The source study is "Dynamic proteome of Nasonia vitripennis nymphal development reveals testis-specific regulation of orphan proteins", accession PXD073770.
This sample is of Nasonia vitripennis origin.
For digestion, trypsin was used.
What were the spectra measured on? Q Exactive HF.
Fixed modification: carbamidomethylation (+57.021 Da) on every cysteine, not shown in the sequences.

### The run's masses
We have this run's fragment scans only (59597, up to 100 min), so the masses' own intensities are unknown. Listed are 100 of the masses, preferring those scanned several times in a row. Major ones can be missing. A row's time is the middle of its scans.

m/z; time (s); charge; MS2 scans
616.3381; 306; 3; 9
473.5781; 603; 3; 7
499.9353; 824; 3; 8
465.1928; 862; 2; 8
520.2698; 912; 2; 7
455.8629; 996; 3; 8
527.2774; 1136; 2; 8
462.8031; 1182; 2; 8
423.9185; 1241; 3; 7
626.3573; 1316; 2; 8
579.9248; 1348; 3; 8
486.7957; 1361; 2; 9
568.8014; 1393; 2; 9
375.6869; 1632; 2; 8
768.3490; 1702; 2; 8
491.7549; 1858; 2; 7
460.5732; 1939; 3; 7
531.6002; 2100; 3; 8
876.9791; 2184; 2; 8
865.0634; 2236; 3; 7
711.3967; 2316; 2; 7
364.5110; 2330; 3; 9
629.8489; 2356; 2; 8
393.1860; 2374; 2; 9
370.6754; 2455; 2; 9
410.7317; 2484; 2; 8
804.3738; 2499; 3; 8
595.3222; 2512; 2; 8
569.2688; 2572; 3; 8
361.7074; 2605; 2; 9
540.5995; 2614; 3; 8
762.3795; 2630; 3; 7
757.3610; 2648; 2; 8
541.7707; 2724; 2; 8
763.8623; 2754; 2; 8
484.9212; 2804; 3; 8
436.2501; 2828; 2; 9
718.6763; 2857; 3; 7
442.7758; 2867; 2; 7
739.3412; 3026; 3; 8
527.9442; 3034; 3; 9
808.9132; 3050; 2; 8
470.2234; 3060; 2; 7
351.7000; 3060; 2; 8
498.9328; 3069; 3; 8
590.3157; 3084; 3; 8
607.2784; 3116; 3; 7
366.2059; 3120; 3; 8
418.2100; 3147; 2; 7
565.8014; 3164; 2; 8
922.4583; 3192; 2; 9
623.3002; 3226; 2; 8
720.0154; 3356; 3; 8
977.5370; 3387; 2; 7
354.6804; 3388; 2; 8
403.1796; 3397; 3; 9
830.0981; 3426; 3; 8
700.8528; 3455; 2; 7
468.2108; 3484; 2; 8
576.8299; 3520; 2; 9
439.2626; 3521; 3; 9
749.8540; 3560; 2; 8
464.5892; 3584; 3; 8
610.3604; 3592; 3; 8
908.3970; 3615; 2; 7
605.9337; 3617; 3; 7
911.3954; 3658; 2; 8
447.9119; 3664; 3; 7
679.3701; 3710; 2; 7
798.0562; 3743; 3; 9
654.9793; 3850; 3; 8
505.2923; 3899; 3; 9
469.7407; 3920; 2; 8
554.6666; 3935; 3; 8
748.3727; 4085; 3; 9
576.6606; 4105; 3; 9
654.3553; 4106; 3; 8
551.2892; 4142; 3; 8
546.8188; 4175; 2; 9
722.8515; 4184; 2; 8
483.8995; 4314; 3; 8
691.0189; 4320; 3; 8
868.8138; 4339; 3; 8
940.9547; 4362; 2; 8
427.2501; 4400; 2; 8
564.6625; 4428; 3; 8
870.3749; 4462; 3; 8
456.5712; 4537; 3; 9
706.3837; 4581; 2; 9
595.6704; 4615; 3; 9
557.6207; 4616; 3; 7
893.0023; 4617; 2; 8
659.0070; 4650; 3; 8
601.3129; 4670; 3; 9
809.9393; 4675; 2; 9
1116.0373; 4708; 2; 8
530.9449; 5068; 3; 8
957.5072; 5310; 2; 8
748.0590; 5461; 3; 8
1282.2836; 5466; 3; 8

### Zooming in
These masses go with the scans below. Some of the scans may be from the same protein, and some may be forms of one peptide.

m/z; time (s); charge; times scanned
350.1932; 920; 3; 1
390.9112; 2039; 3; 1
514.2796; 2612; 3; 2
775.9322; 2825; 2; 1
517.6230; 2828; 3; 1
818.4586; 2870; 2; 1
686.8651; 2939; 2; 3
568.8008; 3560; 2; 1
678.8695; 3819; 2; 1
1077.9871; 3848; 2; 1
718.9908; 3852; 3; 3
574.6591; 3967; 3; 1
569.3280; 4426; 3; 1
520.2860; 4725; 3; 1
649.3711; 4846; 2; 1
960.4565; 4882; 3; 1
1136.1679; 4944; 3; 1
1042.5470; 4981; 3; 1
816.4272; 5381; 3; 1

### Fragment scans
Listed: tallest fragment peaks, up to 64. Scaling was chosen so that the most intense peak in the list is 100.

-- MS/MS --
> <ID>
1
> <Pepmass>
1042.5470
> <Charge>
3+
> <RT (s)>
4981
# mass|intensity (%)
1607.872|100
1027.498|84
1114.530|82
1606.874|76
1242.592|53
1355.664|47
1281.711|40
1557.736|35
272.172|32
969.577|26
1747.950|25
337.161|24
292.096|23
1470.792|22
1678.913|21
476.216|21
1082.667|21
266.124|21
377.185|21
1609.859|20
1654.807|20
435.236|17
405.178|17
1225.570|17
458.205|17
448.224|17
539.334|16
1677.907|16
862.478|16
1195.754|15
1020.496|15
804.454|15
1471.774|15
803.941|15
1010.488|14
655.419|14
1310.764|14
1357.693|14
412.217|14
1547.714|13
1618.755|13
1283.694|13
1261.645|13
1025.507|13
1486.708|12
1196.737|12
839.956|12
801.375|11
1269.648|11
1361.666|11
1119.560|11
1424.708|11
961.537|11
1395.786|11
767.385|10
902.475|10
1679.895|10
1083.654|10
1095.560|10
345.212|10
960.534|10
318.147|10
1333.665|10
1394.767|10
Identified fragments: 272.172: y2 +PR; 435.236: y3 +Y; 767.385: y6 +NAF; 1027.498: y8 +PY; 1114.530: y9 +S; 1242.592: y10 +Q; 1355.664: y11 +L; 1486.708: y12 +M; 1557.736: y13 +A; 1654.807: y14 +P; 655.419: b7; 969.577: b10 +SNI; 1082.667: b11 +L; 1195.754: b12 +I; 1310.764: b13 +D; 1470.792: b14 +C; 1010.488: y8-NH3; 1225.570: y10-NH3; 476.216: int. QSPY
Candidates, best first:
  KVTAVGVSNILIDCPAMLQSPYNAFYPR picked at isotope +1 (strong)
From: Exportin-2 (100123062, A0A7M7G7W3)

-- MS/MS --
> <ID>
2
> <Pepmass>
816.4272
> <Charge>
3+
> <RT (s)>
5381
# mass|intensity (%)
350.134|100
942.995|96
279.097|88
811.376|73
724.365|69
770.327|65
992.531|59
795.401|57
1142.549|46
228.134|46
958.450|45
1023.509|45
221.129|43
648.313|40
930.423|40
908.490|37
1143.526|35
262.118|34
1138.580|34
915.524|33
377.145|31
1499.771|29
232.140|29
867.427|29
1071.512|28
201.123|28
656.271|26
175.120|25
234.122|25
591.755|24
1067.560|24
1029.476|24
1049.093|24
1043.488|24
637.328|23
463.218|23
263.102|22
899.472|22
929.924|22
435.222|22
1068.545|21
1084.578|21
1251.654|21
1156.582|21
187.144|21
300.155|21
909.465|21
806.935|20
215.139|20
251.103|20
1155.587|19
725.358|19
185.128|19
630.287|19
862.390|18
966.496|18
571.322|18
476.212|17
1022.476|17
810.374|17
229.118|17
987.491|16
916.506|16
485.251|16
Identified fragments: 867.427: y7; 966.496: y8 +V; 1067.560: y9 +T; 1138.580: y10 +A; 1251.654: y11 +L; 1499.771: y13 +TF; 806.935: y14++ +L; 899.472: y16++ +NA; 942.995: y17++ +S; 992.531: y18++ +V; 1084.578: y20++ +AL; 279.097: b2 +YD; 350.134: b3 +A; 463.218: b4 +L; 251.103: a2; 435.222: a4; 300.155: int. DAL
Candidates, best first:
  YDALVSNALTFLATVADRSQYK picked at isotope +1 (very strong)
From: Exportin-2 (100123062, A0A7M7G7W3)

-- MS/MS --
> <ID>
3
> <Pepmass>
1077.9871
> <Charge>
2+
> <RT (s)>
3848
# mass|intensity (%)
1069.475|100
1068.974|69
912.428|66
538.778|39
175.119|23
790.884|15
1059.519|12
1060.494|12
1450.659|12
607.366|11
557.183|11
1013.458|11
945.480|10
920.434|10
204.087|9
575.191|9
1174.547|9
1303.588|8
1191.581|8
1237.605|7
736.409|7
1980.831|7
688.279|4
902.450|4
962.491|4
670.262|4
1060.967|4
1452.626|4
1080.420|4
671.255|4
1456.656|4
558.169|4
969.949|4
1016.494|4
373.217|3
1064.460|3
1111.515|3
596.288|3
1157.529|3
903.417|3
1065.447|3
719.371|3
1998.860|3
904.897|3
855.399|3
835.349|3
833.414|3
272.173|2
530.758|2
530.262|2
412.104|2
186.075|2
Identified fragments: 175.119: y1 +R; 607.366: y4 +YIR; 736.409: y5 +E; 962.491: y7 +PE; 538.778: y8++ +N; 1191.581: y9 +D; 596.288: y9++; 790.884: y12++ +LFE; 855.399: y13++ +E; 912.428: y14++ +N; 969.949: y15++ +D; 1013.458: y16++ +S; 575.191: b5; 688.279: b6 +L; 835.349: b7 +F; 1980.831: b16; 719.371: y5-NH3; 945.480: y7-NH3; 1059.519: y8-NH3; 530.262: y8-NH3++; 1174.547: y9-NH3; 1303.588: y10-NH3; 1450.659: y11-NH3; 903.417: y14-H2O++; 557.183: b5-H2O; 558.169: b5-NH3; 670.262: b6-H2O; 671.255: b6-NH3; 1068.974: parent-H2O++; 1069.475: parent-NH3++
Candidates, best first:
  ESDNELFEDNPEEYIRR (very strong)
From: Exportin-2 (100123062, A0A7M7G7W3)

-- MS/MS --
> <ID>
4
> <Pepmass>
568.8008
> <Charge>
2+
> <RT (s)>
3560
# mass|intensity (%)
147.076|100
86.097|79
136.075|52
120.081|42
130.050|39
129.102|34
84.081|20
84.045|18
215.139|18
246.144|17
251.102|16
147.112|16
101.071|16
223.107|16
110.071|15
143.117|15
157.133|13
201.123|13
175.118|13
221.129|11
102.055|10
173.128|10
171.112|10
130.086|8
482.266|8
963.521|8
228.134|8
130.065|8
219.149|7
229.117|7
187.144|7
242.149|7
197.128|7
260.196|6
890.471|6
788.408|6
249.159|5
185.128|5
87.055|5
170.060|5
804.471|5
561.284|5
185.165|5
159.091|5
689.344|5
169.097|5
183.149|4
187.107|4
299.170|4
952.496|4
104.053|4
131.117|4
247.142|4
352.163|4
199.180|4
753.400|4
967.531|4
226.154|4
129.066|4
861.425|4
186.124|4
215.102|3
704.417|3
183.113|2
Identified fragments: 147.076: y1 +Q; 246.144: y2 +V; 251.102: b2 +SY; 129.066: y1-H2O; 130.050: y1-NH3; 228.134: y2-H2O; 229.117: y2-NH3; 299.170: y3-H2O; 223.107: a2; 143.117: int. VA-CO; 171.112: int. VA; 242.149: int. LQ; 84.045: imm. Q-NH3; 86.097: imm. L/I; 101.071: imm. Q; 136.075: imm. Y
Candidates, best first:
  SYLQTAGVAVQ (strong)
From: Exportin-2 (100123062, A0A7M7G7W3)

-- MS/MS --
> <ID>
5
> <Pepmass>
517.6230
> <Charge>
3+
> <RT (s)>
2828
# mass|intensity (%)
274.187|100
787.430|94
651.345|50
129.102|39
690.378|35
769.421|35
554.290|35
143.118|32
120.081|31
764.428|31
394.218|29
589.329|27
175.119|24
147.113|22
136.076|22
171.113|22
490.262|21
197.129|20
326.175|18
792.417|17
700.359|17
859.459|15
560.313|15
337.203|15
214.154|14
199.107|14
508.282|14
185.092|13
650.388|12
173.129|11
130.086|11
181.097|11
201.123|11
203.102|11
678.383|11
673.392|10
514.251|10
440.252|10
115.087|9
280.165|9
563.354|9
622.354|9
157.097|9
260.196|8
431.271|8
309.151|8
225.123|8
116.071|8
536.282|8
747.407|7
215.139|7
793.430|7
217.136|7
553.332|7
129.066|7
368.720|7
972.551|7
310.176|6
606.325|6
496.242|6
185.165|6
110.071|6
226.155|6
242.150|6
Identified fragments: 175.119: y1 +R; 274.187: y2 +V; 490.262: y4 +TD; 589.329: y5 +V; 690.378: y6 +T; 787.430: y7 +P; 394.218: y7++; 554.290: b5; 651.345: b6 +P; 326.175: b6++; 764.428: b7 +L; 769.421: y7-H2O; 536.282: b5-H2O; 747.407: b7-NH3; 171.113: int. PT-CO; 173.129: int. TV-CO; 181.097: int. PT-H2O; 199.107: int. PT; 201.123: int. TV; 226.155: int. PK; 440.252: int. PKVD; 514.251: int. PTVTD; 650.388: int. PKVDPL
Candidates, best first:
  NPKVDPLPTVTDVR (very strong)
From: Exportin-2 (100123062, A0A7M7G7W3)

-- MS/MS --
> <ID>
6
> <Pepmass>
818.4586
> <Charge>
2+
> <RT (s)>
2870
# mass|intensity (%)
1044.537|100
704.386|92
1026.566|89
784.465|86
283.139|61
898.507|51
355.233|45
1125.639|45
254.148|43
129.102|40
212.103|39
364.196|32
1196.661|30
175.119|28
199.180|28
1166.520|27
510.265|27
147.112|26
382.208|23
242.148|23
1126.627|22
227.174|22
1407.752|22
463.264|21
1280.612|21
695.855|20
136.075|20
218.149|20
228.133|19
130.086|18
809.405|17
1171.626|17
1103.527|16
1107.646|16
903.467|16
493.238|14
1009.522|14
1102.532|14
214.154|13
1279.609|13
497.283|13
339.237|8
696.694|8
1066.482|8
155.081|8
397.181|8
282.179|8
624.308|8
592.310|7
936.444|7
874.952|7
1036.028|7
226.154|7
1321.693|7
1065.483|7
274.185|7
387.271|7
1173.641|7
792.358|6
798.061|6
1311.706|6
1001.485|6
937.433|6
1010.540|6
Identified fragments: none made
Candidates, best first: unassigned

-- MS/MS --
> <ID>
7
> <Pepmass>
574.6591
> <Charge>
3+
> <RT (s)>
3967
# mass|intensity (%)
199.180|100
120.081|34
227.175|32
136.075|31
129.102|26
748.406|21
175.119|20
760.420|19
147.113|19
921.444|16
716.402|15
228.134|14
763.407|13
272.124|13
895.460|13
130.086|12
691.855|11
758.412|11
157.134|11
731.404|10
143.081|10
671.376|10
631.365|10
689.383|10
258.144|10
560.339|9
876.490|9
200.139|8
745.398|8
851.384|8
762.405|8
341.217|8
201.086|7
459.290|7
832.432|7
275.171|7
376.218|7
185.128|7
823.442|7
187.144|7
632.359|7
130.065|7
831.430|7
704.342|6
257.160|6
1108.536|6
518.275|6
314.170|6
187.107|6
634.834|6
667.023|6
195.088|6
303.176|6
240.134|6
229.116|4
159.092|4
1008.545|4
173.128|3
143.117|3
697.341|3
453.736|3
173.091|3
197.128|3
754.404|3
Identified fragments: 147.113: y1 +K; 275.171: y2 +Q; 459.290: y4 +AI; 671.376: y6 +PD; 758.412: y7 +S; 895.460: y8 +H; 1008.545: y9 +L; 634.834: y11++ +LM(ox); 691.855: y12++ +N; 748.406: y13++ +I; 227.175: b2 +LI; 129.102: y1-H2O; 130.086: y1-NH3; 257.160: y2-H2O; 258.144: y2-NH3; 716.402: y13-CH4SO++; 199.180: a2; 341.217: int. IIN
Candidates, best first:
  LIINLM(ox)LHSPDAIQK (very strong)
From: Exportin-2 (100123062, A0A7M7G7W3)

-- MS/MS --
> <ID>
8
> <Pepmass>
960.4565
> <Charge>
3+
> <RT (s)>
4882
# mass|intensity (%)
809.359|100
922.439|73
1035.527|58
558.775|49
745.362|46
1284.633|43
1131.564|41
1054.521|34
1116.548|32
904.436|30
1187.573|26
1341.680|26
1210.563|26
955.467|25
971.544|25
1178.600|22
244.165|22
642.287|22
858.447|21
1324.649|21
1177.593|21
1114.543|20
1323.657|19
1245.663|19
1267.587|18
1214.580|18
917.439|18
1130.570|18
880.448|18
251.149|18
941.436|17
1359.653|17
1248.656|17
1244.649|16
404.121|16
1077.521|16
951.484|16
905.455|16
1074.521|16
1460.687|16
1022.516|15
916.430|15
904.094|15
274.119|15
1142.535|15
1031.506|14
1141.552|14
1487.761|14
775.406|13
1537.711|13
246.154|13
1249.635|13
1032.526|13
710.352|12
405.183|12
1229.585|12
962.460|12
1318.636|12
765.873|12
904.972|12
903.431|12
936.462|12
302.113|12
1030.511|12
Identified fragments: 809.359: y6; 405.183: y6++; 922.439: y7 +I; 1035.527: y8 +I; 1537.711: y12; 251.149: b2 +HI; 642.287: b5 +FED; 941.436: b8 +PTT; 1054.521: b9 +L; 1141.552: b10 +S; 1341.680: b12 +SI; 1214.580: b21++; 745.362: y6-CH4SO; 858.447: y7-CH4SO; 904.436: y7-H2O; 1210.563: b11-H2O; 1323.657: b12-H2O; 404.121: int. CEN; 1324.649: b12-H2O isotope
Candidates, best first:
  HIFEDPTTLSSICENVIIPNM(ox)EFR picked at isotope +1 (moderate)
  HIFEDPTTLSSICEN(deam)VIIPNM(ox)EFR (very weak)
The extra dalton could be deamidation or an isotope peak.
From: Exportin-2 (100123062, A0A7M7G7W3)

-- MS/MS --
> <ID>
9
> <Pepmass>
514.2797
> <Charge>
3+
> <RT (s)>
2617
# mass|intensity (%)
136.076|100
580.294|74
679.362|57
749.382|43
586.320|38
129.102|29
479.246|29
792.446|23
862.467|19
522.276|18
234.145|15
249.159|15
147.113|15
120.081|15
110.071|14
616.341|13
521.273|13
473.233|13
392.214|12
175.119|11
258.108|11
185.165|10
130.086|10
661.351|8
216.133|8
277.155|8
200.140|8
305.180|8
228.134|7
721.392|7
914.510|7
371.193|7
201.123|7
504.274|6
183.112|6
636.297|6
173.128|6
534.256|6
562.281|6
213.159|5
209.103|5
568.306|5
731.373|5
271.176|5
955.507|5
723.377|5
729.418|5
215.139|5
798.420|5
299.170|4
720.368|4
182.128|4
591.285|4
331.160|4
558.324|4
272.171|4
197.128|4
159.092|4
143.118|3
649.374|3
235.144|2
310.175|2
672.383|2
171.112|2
Identified fragments: 147.113: y1 +K; 234.145: y2 +S; 305.180: y3 +A; 392.214: y4 +S; 479.246: y5 +S; 580.294: y6 +T; 679.362: y7 +V; 792.446: y8 +L; 955.507: y9 +Y; 216.133: b2 +SK; 331.160: b3 +D; 473.233: b5 +AA; 586.320: b6 +I; 749.382: b7 +Y; 862.467: b8 +L; 129.102: y1-H2O; 130.086: y1-NH3; 562.281: y6-H2O; 661.351: y7-H2O; 568.306: b6-H2O; 731.373: b7-H2O; 558.324: a6; 721.392: a7; 173.128: int. VT-CO; 183.112: int. VT-H2O; 185.165: int. LV-CO; 201.123: int. VT; 213.159: int. LV; 249.159: int. IY-CO; 258.108: int. DAA; 277.155: int. IY; 371.193: int. DAAI; 136.076: imm. Y
Candidates, best first:
  SKDAAIYLVTSSASK (very strong)
From: Exportin-2 (100123062, A0A7M7G7W3)
Probably mixed in: LGGAIAEQLR/2 at m/z 514.30, with 171.112: b2; 175.119: y1; 228.134: b3; 299.170: b4; 616.341: y5; 914.510: y9

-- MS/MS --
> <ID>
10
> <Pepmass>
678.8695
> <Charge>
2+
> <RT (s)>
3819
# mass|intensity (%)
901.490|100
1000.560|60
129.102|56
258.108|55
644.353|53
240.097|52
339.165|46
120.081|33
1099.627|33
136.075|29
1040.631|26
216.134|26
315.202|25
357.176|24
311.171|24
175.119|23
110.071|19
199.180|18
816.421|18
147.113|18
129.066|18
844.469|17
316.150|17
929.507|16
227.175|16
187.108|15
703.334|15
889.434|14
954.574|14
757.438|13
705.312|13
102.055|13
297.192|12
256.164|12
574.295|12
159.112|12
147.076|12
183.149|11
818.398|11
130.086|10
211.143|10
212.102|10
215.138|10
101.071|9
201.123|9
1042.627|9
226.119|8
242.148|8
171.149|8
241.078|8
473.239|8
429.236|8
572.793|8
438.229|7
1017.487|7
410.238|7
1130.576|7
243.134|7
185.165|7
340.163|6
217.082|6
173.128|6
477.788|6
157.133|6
Identified fragments: 175.119: y1 +R; 644.353: y5; 757.438: y6 +L; 844.469: y7 +S; 901.490: y8 +G; 1000.560: y9 +V; 1099.627: y10 +V; 258.108: b2 +EQ; 357.176: b3 +V; 240.097: b2-H2O; 241.078: b2-NH3; 339.165: b3-H2O; 102.055: a1; 173.128: int. SL-CO; 183.149: int. LP-CO; 201.123: int. SL; 211.143: int. LP; 226.119: int. PQ; 256.164: int. VVG; 101.071: imm. Q
Candidates, best first:
  EQVVGSLPQMIR (very strong)
From: Exportin-2 (100123062, A0A7M7G7W3)
Probably mixed in: LLLQALGENTER/2 at m/z 678.88, with 227.175: b2; 705.312: y6; 818.398: y7; 889.434: y8; 1017.487: y9; 1130.576: y10

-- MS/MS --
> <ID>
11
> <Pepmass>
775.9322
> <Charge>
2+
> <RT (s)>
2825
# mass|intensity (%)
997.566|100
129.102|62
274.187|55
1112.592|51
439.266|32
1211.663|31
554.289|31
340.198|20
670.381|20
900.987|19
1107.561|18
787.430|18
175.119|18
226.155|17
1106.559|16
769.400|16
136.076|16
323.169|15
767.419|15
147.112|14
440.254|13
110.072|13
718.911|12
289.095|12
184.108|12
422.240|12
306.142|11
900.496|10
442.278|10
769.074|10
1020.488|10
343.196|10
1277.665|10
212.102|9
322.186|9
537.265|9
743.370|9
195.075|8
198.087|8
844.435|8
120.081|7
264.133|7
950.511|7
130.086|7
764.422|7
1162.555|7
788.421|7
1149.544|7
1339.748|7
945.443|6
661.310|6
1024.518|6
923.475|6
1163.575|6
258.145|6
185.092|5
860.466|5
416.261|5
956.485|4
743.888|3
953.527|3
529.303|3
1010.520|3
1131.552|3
Same neutral mass as scan 5, in a different charge state and at about the same time. Recurring here: scan 5's b5, b7, y1, y2 and y7.
Identified fragments: 175.119: y1 +R; 274.187: y2 +V; 787.430: y7; 997.566: y9 +PL; 1112.592: y10 +D; 1211.663: y11 +V; 1339.748: y12 +K; 670.381: y12++; 718.911: y13++ +P; 212.102: b2 +NP; 340.198: b3 +K; 439.266: b4 +V; 554.289: b5 +D; 764.422: b7 +PL; 1277.665: b12; 195.075: b2-NH3; 322.186: b3-H2O; 323.169: b3-NH3; 422.240: b4-NH3; 537.265: b5-NH3; 184.108: a2; 767.419: parent-NH3++; 226.155: int. PK; 343.196: int. KVD
Candidates, best first:
  NPKVDPLPTVTDVR (very strong)
From: Exportin-2 (100123062, A0A7M7G7W3)
Probably mixed in: GCALQCAM(ox)LSPAVR/2 at m/z 775.37, with 289.095: b3; 442.278: y4; 860.466: y8; 1020.488: y9

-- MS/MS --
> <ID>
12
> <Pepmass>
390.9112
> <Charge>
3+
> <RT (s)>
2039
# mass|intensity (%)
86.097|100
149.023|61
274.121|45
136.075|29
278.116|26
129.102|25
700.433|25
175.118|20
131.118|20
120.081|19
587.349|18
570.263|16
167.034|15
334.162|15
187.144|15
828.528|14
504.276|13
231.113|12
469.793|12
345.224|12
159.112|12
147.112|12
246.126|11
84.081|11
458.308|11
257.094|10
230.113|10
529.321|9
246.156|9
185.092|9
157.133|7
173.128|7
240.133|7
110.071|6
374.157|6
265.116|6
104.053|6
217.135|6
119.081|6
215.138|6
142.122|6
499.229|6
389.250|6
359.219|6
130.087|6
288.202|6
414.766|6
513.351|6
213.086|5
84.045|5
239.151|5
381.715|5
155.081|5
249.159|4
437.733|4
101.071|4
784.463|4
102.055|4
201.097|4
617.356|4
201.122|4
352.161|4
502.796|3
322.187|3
Identified fragments: 175.118: y1 +R; 246.156: y2 +A; 345.224: y3 +V; 458.308: y4 +I; 587.349: y5 +E; 700.433: y6 +L; 828.528: y7 +K; 414.766: y7++; 529.321: y9++ +TQ; 215.138: b2 +LT; 469.793: y8-H2O++; 187.144: a2; 84.045: imm. E-H2O; 84.081: imm. K-NH3; 86.097: imm. L/I; 101.071: imm. Q; 102.055: imm. E
Candidates, best first:
  LTQKLEIVAR (very strong)
From: Exportin-2 (100123062, A0A7M7G7W3)

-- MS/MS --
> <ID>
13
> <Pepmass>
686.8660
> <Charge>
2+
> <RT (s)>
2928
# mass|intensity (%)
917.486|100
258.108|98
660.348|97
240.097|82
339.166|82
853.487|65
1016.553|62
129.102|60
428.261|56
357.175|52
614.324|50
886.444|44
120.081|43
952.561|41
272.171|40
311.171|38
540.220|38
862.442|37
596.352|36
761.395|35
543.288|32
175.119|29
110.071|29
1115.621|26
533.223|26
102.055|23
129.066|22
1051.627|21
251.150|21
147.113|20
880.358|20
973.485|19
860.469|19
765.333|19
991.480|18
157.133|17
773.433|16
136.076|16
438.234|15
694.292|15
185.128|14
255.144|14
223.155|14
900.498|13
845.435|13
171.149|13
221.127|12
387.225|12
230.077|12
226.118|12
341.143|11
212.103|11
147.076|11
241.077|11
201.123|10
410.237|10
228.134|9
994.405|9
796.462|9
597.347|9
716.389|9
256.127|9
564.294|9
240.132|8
Against scan 10, this peptide measures about 15.99 Da heavier. Shared peaks include scan 10's b2, b3 and y1. Moved by the same mass: that scan's y5 to 660.348, y6 to 773.433, y7 to 860.469, y8 to 917.486, y9 to 1016.553.
Identified fragments: 175.119: y1 +R; 660.348: y5; 773.433: y6 +L; 860.469: y7 +S; 917.486: y8 +G; 1016.553: y9 +V; 1115.621: y10 +V; 258.108: b2 +EQ; 357.175: b3 +V; 596.352: y5-CH4SO; 796.462: y7-CH4SO; 853.487: y8-CH4SO; 952.561: y9-CH4SO; 1051.627: y10-CH4SO; 240.097: b2-H2O; 339.166: b3-H2O; 438.234: b4-H2O; 102.055: a1
Candidates, best first:
  EQVVGSLPQM(ox)IR (very strong)
From: Exportin-2 (100123062, A0A7M7G7W3)

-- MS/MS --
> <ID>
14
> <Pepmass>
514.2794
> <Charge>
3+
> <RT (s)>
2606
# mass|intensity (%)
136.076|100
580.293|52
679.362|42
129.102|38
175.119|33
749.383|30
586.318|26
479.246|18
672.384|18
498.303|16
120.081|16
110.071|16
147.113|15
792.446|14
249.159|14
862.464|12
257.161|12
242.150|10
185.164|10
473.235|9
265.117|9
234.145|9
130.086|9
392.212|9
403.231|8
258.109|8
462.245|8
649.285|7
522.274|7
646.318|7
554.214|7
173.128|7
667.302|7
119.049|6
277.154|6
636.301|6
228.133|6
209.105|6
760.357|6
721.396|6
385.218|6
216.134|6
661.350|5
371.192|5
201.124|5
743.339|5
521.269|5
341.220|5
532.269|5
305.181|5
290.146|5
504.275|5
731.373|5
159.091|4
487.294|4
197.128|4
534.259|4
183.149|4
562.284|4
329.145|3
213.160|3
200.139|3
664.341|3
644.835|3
The same precursor as scan 9 and at about the same time. Shared peaks include scan 9's y1, y2, y3, y4, y5, y6, y7 and y8.
Identified fragments: 147.113: y1 +K; 234.145: y2 +S; 305.181: y3 +A; 392.212: y4 +S; 479.246: y5 +S; 580.293: y6 +T; 679.362: y7 +V; 792.446: y8 +L; 216.134: b2 +SK; 473.235: b5 +DAA; 586.318: b6 +I; 749.383: b7 +Y; 862.464: b8 +L; 129.102: y1-H2O; 130.086: y1-NH3; 562.284: y6-H2O; 661.350: y7-H2O; 731.373: b7-H2O; 173.128: int. VT-CO; 185.164: int. LV-CO; 201.124: int. VT; 213.160: int. LV; 249.159: int. IY-CO; 258.109: int. DAA; 277.154: int. IY; 371.192: int. DAAI; 136.076: imm. Y
Candidates, best first:
  SKDAAIYLVTSSASK (very strong)
From: Exportin-2 (100123062, A0A7M7G7W3)

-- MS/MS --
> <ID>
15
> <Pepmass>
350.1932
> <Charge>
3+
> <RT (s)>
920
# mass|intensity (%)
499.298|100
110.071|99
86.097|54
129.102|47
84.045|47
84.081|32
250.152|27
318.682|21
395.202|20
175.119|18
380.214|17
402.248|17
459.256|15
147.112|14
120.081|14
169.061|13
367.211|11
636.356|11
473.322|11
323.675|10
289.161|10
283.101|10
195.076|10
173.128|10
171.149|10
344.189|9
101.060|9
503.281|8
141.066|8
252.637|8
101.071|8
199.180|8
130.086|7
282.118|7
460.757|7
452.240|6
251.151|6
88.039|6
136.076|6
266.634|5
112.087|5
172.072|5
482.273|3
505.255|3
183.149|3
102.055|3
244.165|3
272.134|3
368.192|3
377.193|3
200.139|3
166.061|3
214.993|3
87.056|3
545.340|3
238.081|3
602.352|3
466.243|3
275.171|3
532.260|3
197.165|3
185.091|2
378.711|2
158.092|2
Identified fragments: 175.119: y1 +R; 289.161: y2 +N; 402.248: y3 +L; 499.298: y4 +P; 250.152: y4++; 636.356: y5 +H; 318.682: y5++; 460.757: y8++ +GNI; 482.273: y4-NH3; 452.240: y8-NH3++; 169.061: b2-NH3; 282.118: b3-H2O; 283.101: b3-NH3; 395.202: b4-H2O; 532.260: b5-H2O; 266.634: b5-H2O++; 101.071: a1; 158.092: a2; 272.134: a3; 344.189: parent-H2O+++; 172.072: int. GN; 251.151: int. IH; 84.045: imm. Q-NH3; 86.097: imm. L/I; 87.056: imm. N; 110.071: imm. H; 112.087: imm. R-NH3
Candidates, best first:
  QGNIHPLNR (very strong)
From: Exportin-2 (100123062, A0A7M7G7W3)

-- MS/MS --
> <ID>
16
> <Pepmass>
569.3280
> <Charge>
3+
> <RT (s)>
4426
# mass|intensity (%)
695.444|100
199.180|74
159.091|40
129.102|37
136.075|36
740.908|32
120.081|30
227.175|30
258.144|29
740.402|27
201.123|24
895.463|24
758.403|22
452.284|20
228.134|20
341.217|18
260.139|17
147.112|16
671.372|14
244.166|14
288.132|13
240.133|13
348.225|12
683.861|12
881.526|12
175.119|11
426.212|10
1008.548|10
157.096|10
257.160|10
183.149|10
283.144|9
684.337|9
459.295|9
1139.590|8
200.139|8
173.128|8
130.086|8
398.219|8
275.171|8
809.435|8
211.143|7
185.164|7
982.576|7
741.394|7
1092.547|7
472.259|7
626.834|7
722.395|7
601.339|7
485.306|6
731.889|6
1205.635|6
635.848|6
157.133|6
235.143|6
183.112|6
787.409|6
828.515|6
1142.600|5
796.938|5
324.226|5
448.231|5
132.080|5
Relative to scan 7, the neutral mass is about 15.99 Da lighter. Recurring here: that scan's b2, y1, y2, y4, y6, y7, y8 and y9. Shifted by that mass, divided by the ion's charge: that scan's y11++ to 626.834, y12++ to 683.861, y13++ to 740.402.
Identified fragments: 147.112: y1 +K; 275.171: y2 +Q; 459.295: y4 +AI; 671.372: y6 +PD; 758.403: y7 +S; 895.463: y8 +H; 448.231: y8++; 1008.548: y9 +L; 1139.590: y10 +M; 626.834: y11++ +L; 683.861: y12++ +N; 740.402: y13++ +I; 796.938: y14++ +I; 227.175: b2 +LI; 129.102: y1-H2O; 130.086: y1-NH3; 257.160: y2-H2O; 258.144: y2-NH3; 731.889: y13-NH3++; 199.180: a2; 341.217: int. IIN; 472.259: int. INLM; 740.908: y13++ isotope
Candidates, best first:
  LIINLMLHSPDAIQK (very strong)
From: Exportin-2 (100123062, A0A7M7G7W3)
Probably mixed in: GVTWPLLQPK/2 at m/z 569.83, with 157.096: b2; 244.166: y2; 485.306: y4; 695.444: y6; 881.526: y7; 982.576: y8

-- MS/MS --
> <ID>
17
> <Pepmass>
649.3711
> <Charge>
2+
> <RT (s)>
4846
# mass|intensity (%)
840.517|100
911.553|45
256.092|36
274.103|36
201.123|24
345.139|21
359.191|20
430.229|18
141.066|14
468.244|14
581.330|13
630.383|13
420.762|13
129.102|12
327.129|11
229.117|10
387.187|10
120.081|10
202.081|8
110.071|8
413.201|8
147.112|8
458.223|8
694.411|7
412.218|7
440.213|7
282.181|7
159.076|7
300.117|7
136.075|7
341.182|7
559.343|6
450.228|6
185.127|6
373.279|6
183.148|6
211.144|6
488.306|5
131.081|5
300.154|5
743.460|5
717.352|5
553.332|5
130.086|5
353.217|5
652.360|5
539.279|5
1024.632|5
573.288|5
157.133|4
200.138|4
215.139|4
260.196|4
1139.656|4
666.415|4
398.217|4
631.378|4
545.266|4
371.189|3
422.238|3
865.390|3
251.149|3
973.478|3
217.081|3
Identified fragments: 147.112: y1 +K; 260.196: y2 +L; 373.279: y3 +L; 488.306: y4 +D; 559.343: y5 +A; 630.383: y6 +A; 743.460: y7 +L; 840.517: y8 +P; 420.762: y8++; 911.553: y9 +A; 1024.632: y10 +I; 1139.656: y11 +D; 159.076: b2 +GT; 274.103: b3 +D; 387.187: b4 +I; 458.223: b5 +A; 129.102: y1-H2O; 130.086: y1-NH3; 141.066: b2-H2O; 256.092: b3-H2O; 440.213: b5-H2O; 131.081: a2; 359.191: a4; 430.229: a5; 157.133: int. IA-CO; 183.148: int. PL-CO; 185.127: int. IA; 201.123: int. DI-CO; 211.144: int. PL; 217.081: int. TD; 229.117: int. DI; 282.181: int. IAP; 300.154: int. DIA; 353.217: int. APLA; 371.189: int. LAAD; 468.244: int. PLAAD; 581.330: int. PLAADL
Candidates, best first:
  GTDIAPLAADLLK (very strong)
From: Exportin-2 (100123062, A0A7M7G7W3)

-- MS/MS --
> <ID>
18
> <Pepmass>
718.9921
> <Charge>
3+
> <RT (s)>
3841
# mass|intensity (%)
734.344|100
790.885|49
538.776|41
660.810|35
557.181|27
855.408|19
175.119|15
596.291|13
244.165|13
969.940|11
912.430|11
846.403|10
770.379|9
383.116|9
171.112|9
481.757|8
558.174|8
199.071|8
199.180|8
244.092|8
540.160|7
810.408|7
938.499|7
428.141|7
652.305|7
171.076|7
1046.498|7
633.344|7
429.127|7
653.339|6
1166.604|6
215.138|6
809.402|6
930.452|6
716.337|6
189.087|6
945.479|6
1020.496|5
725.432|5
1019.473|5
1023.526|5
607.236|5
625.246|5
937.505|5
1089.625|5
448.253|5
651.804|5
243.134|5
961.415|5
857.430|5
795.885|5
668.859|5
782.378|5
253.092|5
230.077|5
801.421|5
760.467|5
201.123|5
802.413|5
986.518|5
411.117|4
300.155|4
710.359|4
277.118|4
Same neutral mass as scan 3, at another charge and at about the same time. Shared peaks include scan 3's y1, y8++, y9++, y12++, y13++, y14++ and y15++.
Identified fragments: 175.119: y1 +R; 481.757: y7++; 538.776: y8++ +N; 596.291: y9++ +D; 660.810: y10++ +E; 734.344: y11++ +F; 790.885: y12++ +L; 855.408: y13++ +E; 912.430: y14++ +N; 969.940: y15++ +D; 945.479: y7-NH3; 651.804: y10-H2O++; 782.378: y12-NH3++; 846.403: y13-H2O++; 199.071: b2-H2O; 428.141: b4-H2O; 429.127: b4-NH3; 557.181: b5-H2O; 189.087: a2; 215.138: int. EL-CO; 230.077: int. DN; 243.134: int. EL; 244.092: int. NE; 277.118: int. FE; 652.305: y10-H2O++ isotope
Candidates, best first:
  ESDNELFEDNPEEYIRR (very strong)
From: Exportin-2 (100123062, A0A7M7G7W3)

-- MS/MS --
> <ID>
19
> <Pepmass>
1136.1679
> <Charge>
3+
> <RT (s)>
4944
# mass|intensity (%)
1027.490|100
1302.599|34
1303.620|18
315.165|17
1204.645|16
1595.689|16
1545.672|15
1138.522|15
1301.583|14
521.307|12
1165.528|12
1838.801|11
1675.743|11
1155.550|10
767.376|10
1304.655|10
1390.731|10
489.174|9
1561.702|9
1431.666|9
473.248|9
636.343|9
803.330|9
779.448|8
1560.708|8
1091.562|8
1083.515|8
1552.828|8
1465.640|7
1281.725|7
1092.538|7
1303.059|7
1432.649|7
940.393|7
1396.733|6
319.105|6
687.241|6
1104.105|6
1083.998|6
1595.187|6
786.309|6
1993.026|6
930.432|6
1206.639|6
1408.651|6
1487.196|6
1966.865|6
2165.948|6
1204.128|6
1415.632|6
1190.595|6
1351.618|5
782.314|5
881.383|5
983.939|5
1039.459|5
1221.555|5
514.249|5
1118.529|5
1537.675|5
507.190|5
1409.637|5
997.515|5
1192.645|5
Identified fragments: 521.307: y4; 636.343: y5 +D; 767.376: y6 +M; 930.432: y7 +Y; 1027.490: y8 +P; 514.249: y8++; 1155.550: y9 +Q; 1302.599: y10 +F; 1431.666: y11 +E; 1560.708: y12 +E; 1675.743: y13 +D; 1838.801: y14 +Y; 1966.865: y15 +K; 983.939: y15++; 2165.948: y17 +AQ; 1083.515: y17++; 1221.555: y19++ +LY; 1301.583: y20++ +C; 1465.640: y23++ +DNV; 1545.672: y24++ +C; 1595.187: y25++ +V; 315.165: b3 +SQV; 803.330: b7; 1138.522: y9-NH3; 1039.459: y16-NH3++; 687.241: b6-NH3; 786.309: b7-NH3; 489.174: int. VCDN; 507.190: int. PYMD; 782.314: int. PYMDQF; 1561.702: y12 isotope; 1595.689: y25++ isotope
Candidates, best first:
  SQVCDNVCLYAQKYDEEFQPYMDQFVK picked at isotope +2 (strong)
From: Exportin-2 (100123062, A0A7M7G7W3)

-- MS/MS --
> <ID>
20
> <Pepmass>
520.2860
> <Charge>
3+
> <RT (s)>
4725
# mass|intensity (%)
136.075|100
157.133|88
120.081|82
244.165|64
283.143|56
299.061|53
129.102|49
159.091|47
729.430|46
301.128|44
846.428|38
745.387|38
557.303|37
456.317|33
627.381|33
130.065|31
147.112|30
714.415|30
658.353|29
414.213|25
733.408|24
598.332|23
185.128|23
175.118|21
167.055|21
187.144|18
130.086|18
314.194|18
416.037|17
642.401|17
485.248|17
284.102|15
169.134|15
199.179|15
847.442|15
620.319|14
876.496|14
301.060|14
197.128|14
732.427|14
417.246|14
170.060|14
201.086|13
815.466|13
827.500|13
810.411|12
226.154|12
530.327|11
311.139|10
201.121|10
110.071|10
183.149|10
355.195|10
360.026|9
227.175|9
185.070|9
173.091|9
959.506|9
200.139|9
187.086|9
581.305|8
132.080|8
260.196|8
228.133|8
Identified fragments: 147.112: y1 +K; 244.165: y2 +P; 557.303: y5 +GQQ; 658.353: y6 +T; 745.387: y7 +S; 846.428: y8 +T; 959.506: y9 +L; 185.128: b2 +AI; 485.248: b4 +WN; 598.332: b5 +L; 129.102: y1-H2O; 130.086: y1-NH3; 226.154: y2-H2O; 355.195: y3-NH3; 581.305: b5-NH3; 157.133: a2; 414.213: int. IWN; 159.091: imm. W
Candidates, best first:
  AIWNLLTSTGQQPK picked at isotope +2 (very strong)
From: Exportin-2 (100123062, A0A7M7G7W3)

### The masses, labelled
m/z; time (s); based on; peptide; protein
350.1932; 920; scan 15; QGNIHPLNR; Exportin-2 (A0A7M7G7W3)
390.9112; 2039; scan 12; LTQKLEIVAR; Exportin-2 (A0A7M7G7W3)
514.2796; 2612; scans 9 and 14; SKDAAIYLVTSSASK; Exportin-2 (A0A7M7G7W3)
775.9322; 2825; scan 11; NPKVDPLPTVTDVR; Exportin-2 (A0A7M7G7W3)
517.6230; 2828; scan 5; NPKVDPLPTVTDVR; Exportin-2 (A0A7M7G7W3)
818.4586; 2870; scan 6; not assigned; -
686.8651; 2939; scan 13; EQVVGSLPQM(ox)IR; Exportin-2 (A0A7M7G7W3)
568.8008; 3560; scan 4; SYLQTAGVAVQ; Exportin-2 (A0A7M7G7W3)
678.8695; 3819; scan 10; EQVVGSLPQMIR; Exportin-2 (A0A7M7G7W3)
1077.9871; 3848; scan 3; ESDNELFEDNPEEYIRR; Exportin-2 (A0A7M7G7W3)
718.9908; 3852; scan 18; ESDNELFEDNPEEYIRR; Exportin-2 (A0A7M7G7W3)
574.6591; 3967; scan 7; LIINLM(ox)LHSPDAIQK; Exportin-2 (A0A7M7G7W3)
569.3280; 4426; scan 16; LIINLMLHSPDAIQK; Exportin-2 (A0A7M7G7W3)
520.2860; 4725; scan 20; AIWNLLTSTGQQPK picked at isotope +2; Exportin-2 (A0A7M7G7W3)
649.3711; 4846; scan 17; GTDIAPLAADLLK; Exportin-2 (A0A7M7G7W3)
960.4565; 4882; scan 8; HIFEDPTTLSSICENVIIPNM(ox)EFR picked at isotope +1 (uncertain); Exportin-2 (A0A7M7G7W3)
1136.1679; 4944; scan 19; SQVCDNVCLYAQKYDEEFQPYMDQFVK picked at isotope +2; Exportin-2 (A0A7M7G7W3)
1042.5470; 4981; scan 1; KVTAVGVSNILIDCPAMLQSPYNAFYPR picked at isotope +1; Exportin-2 (A0A7M7G7W3)
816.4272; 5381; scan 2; YDALVSNALTFLATVADRSQYK picked at isotope +1; Exportin-2 (A0A7M7G7W3)

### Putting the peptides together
- Scans 1, 2, 3, 4, 5, 7, 8, 9, 10, 11, 12, 13, 14, 15, 16, 17, 18, 19 and 20: 14 peptides of Exportin-2 (100123062, A0A7M7G7W3). These scans cover residues 96-110, 270-373, 427-441, 499-510, 544-556, 599-608, 700-708, 840-867, 912-925 and 957-967 of its 967 residues.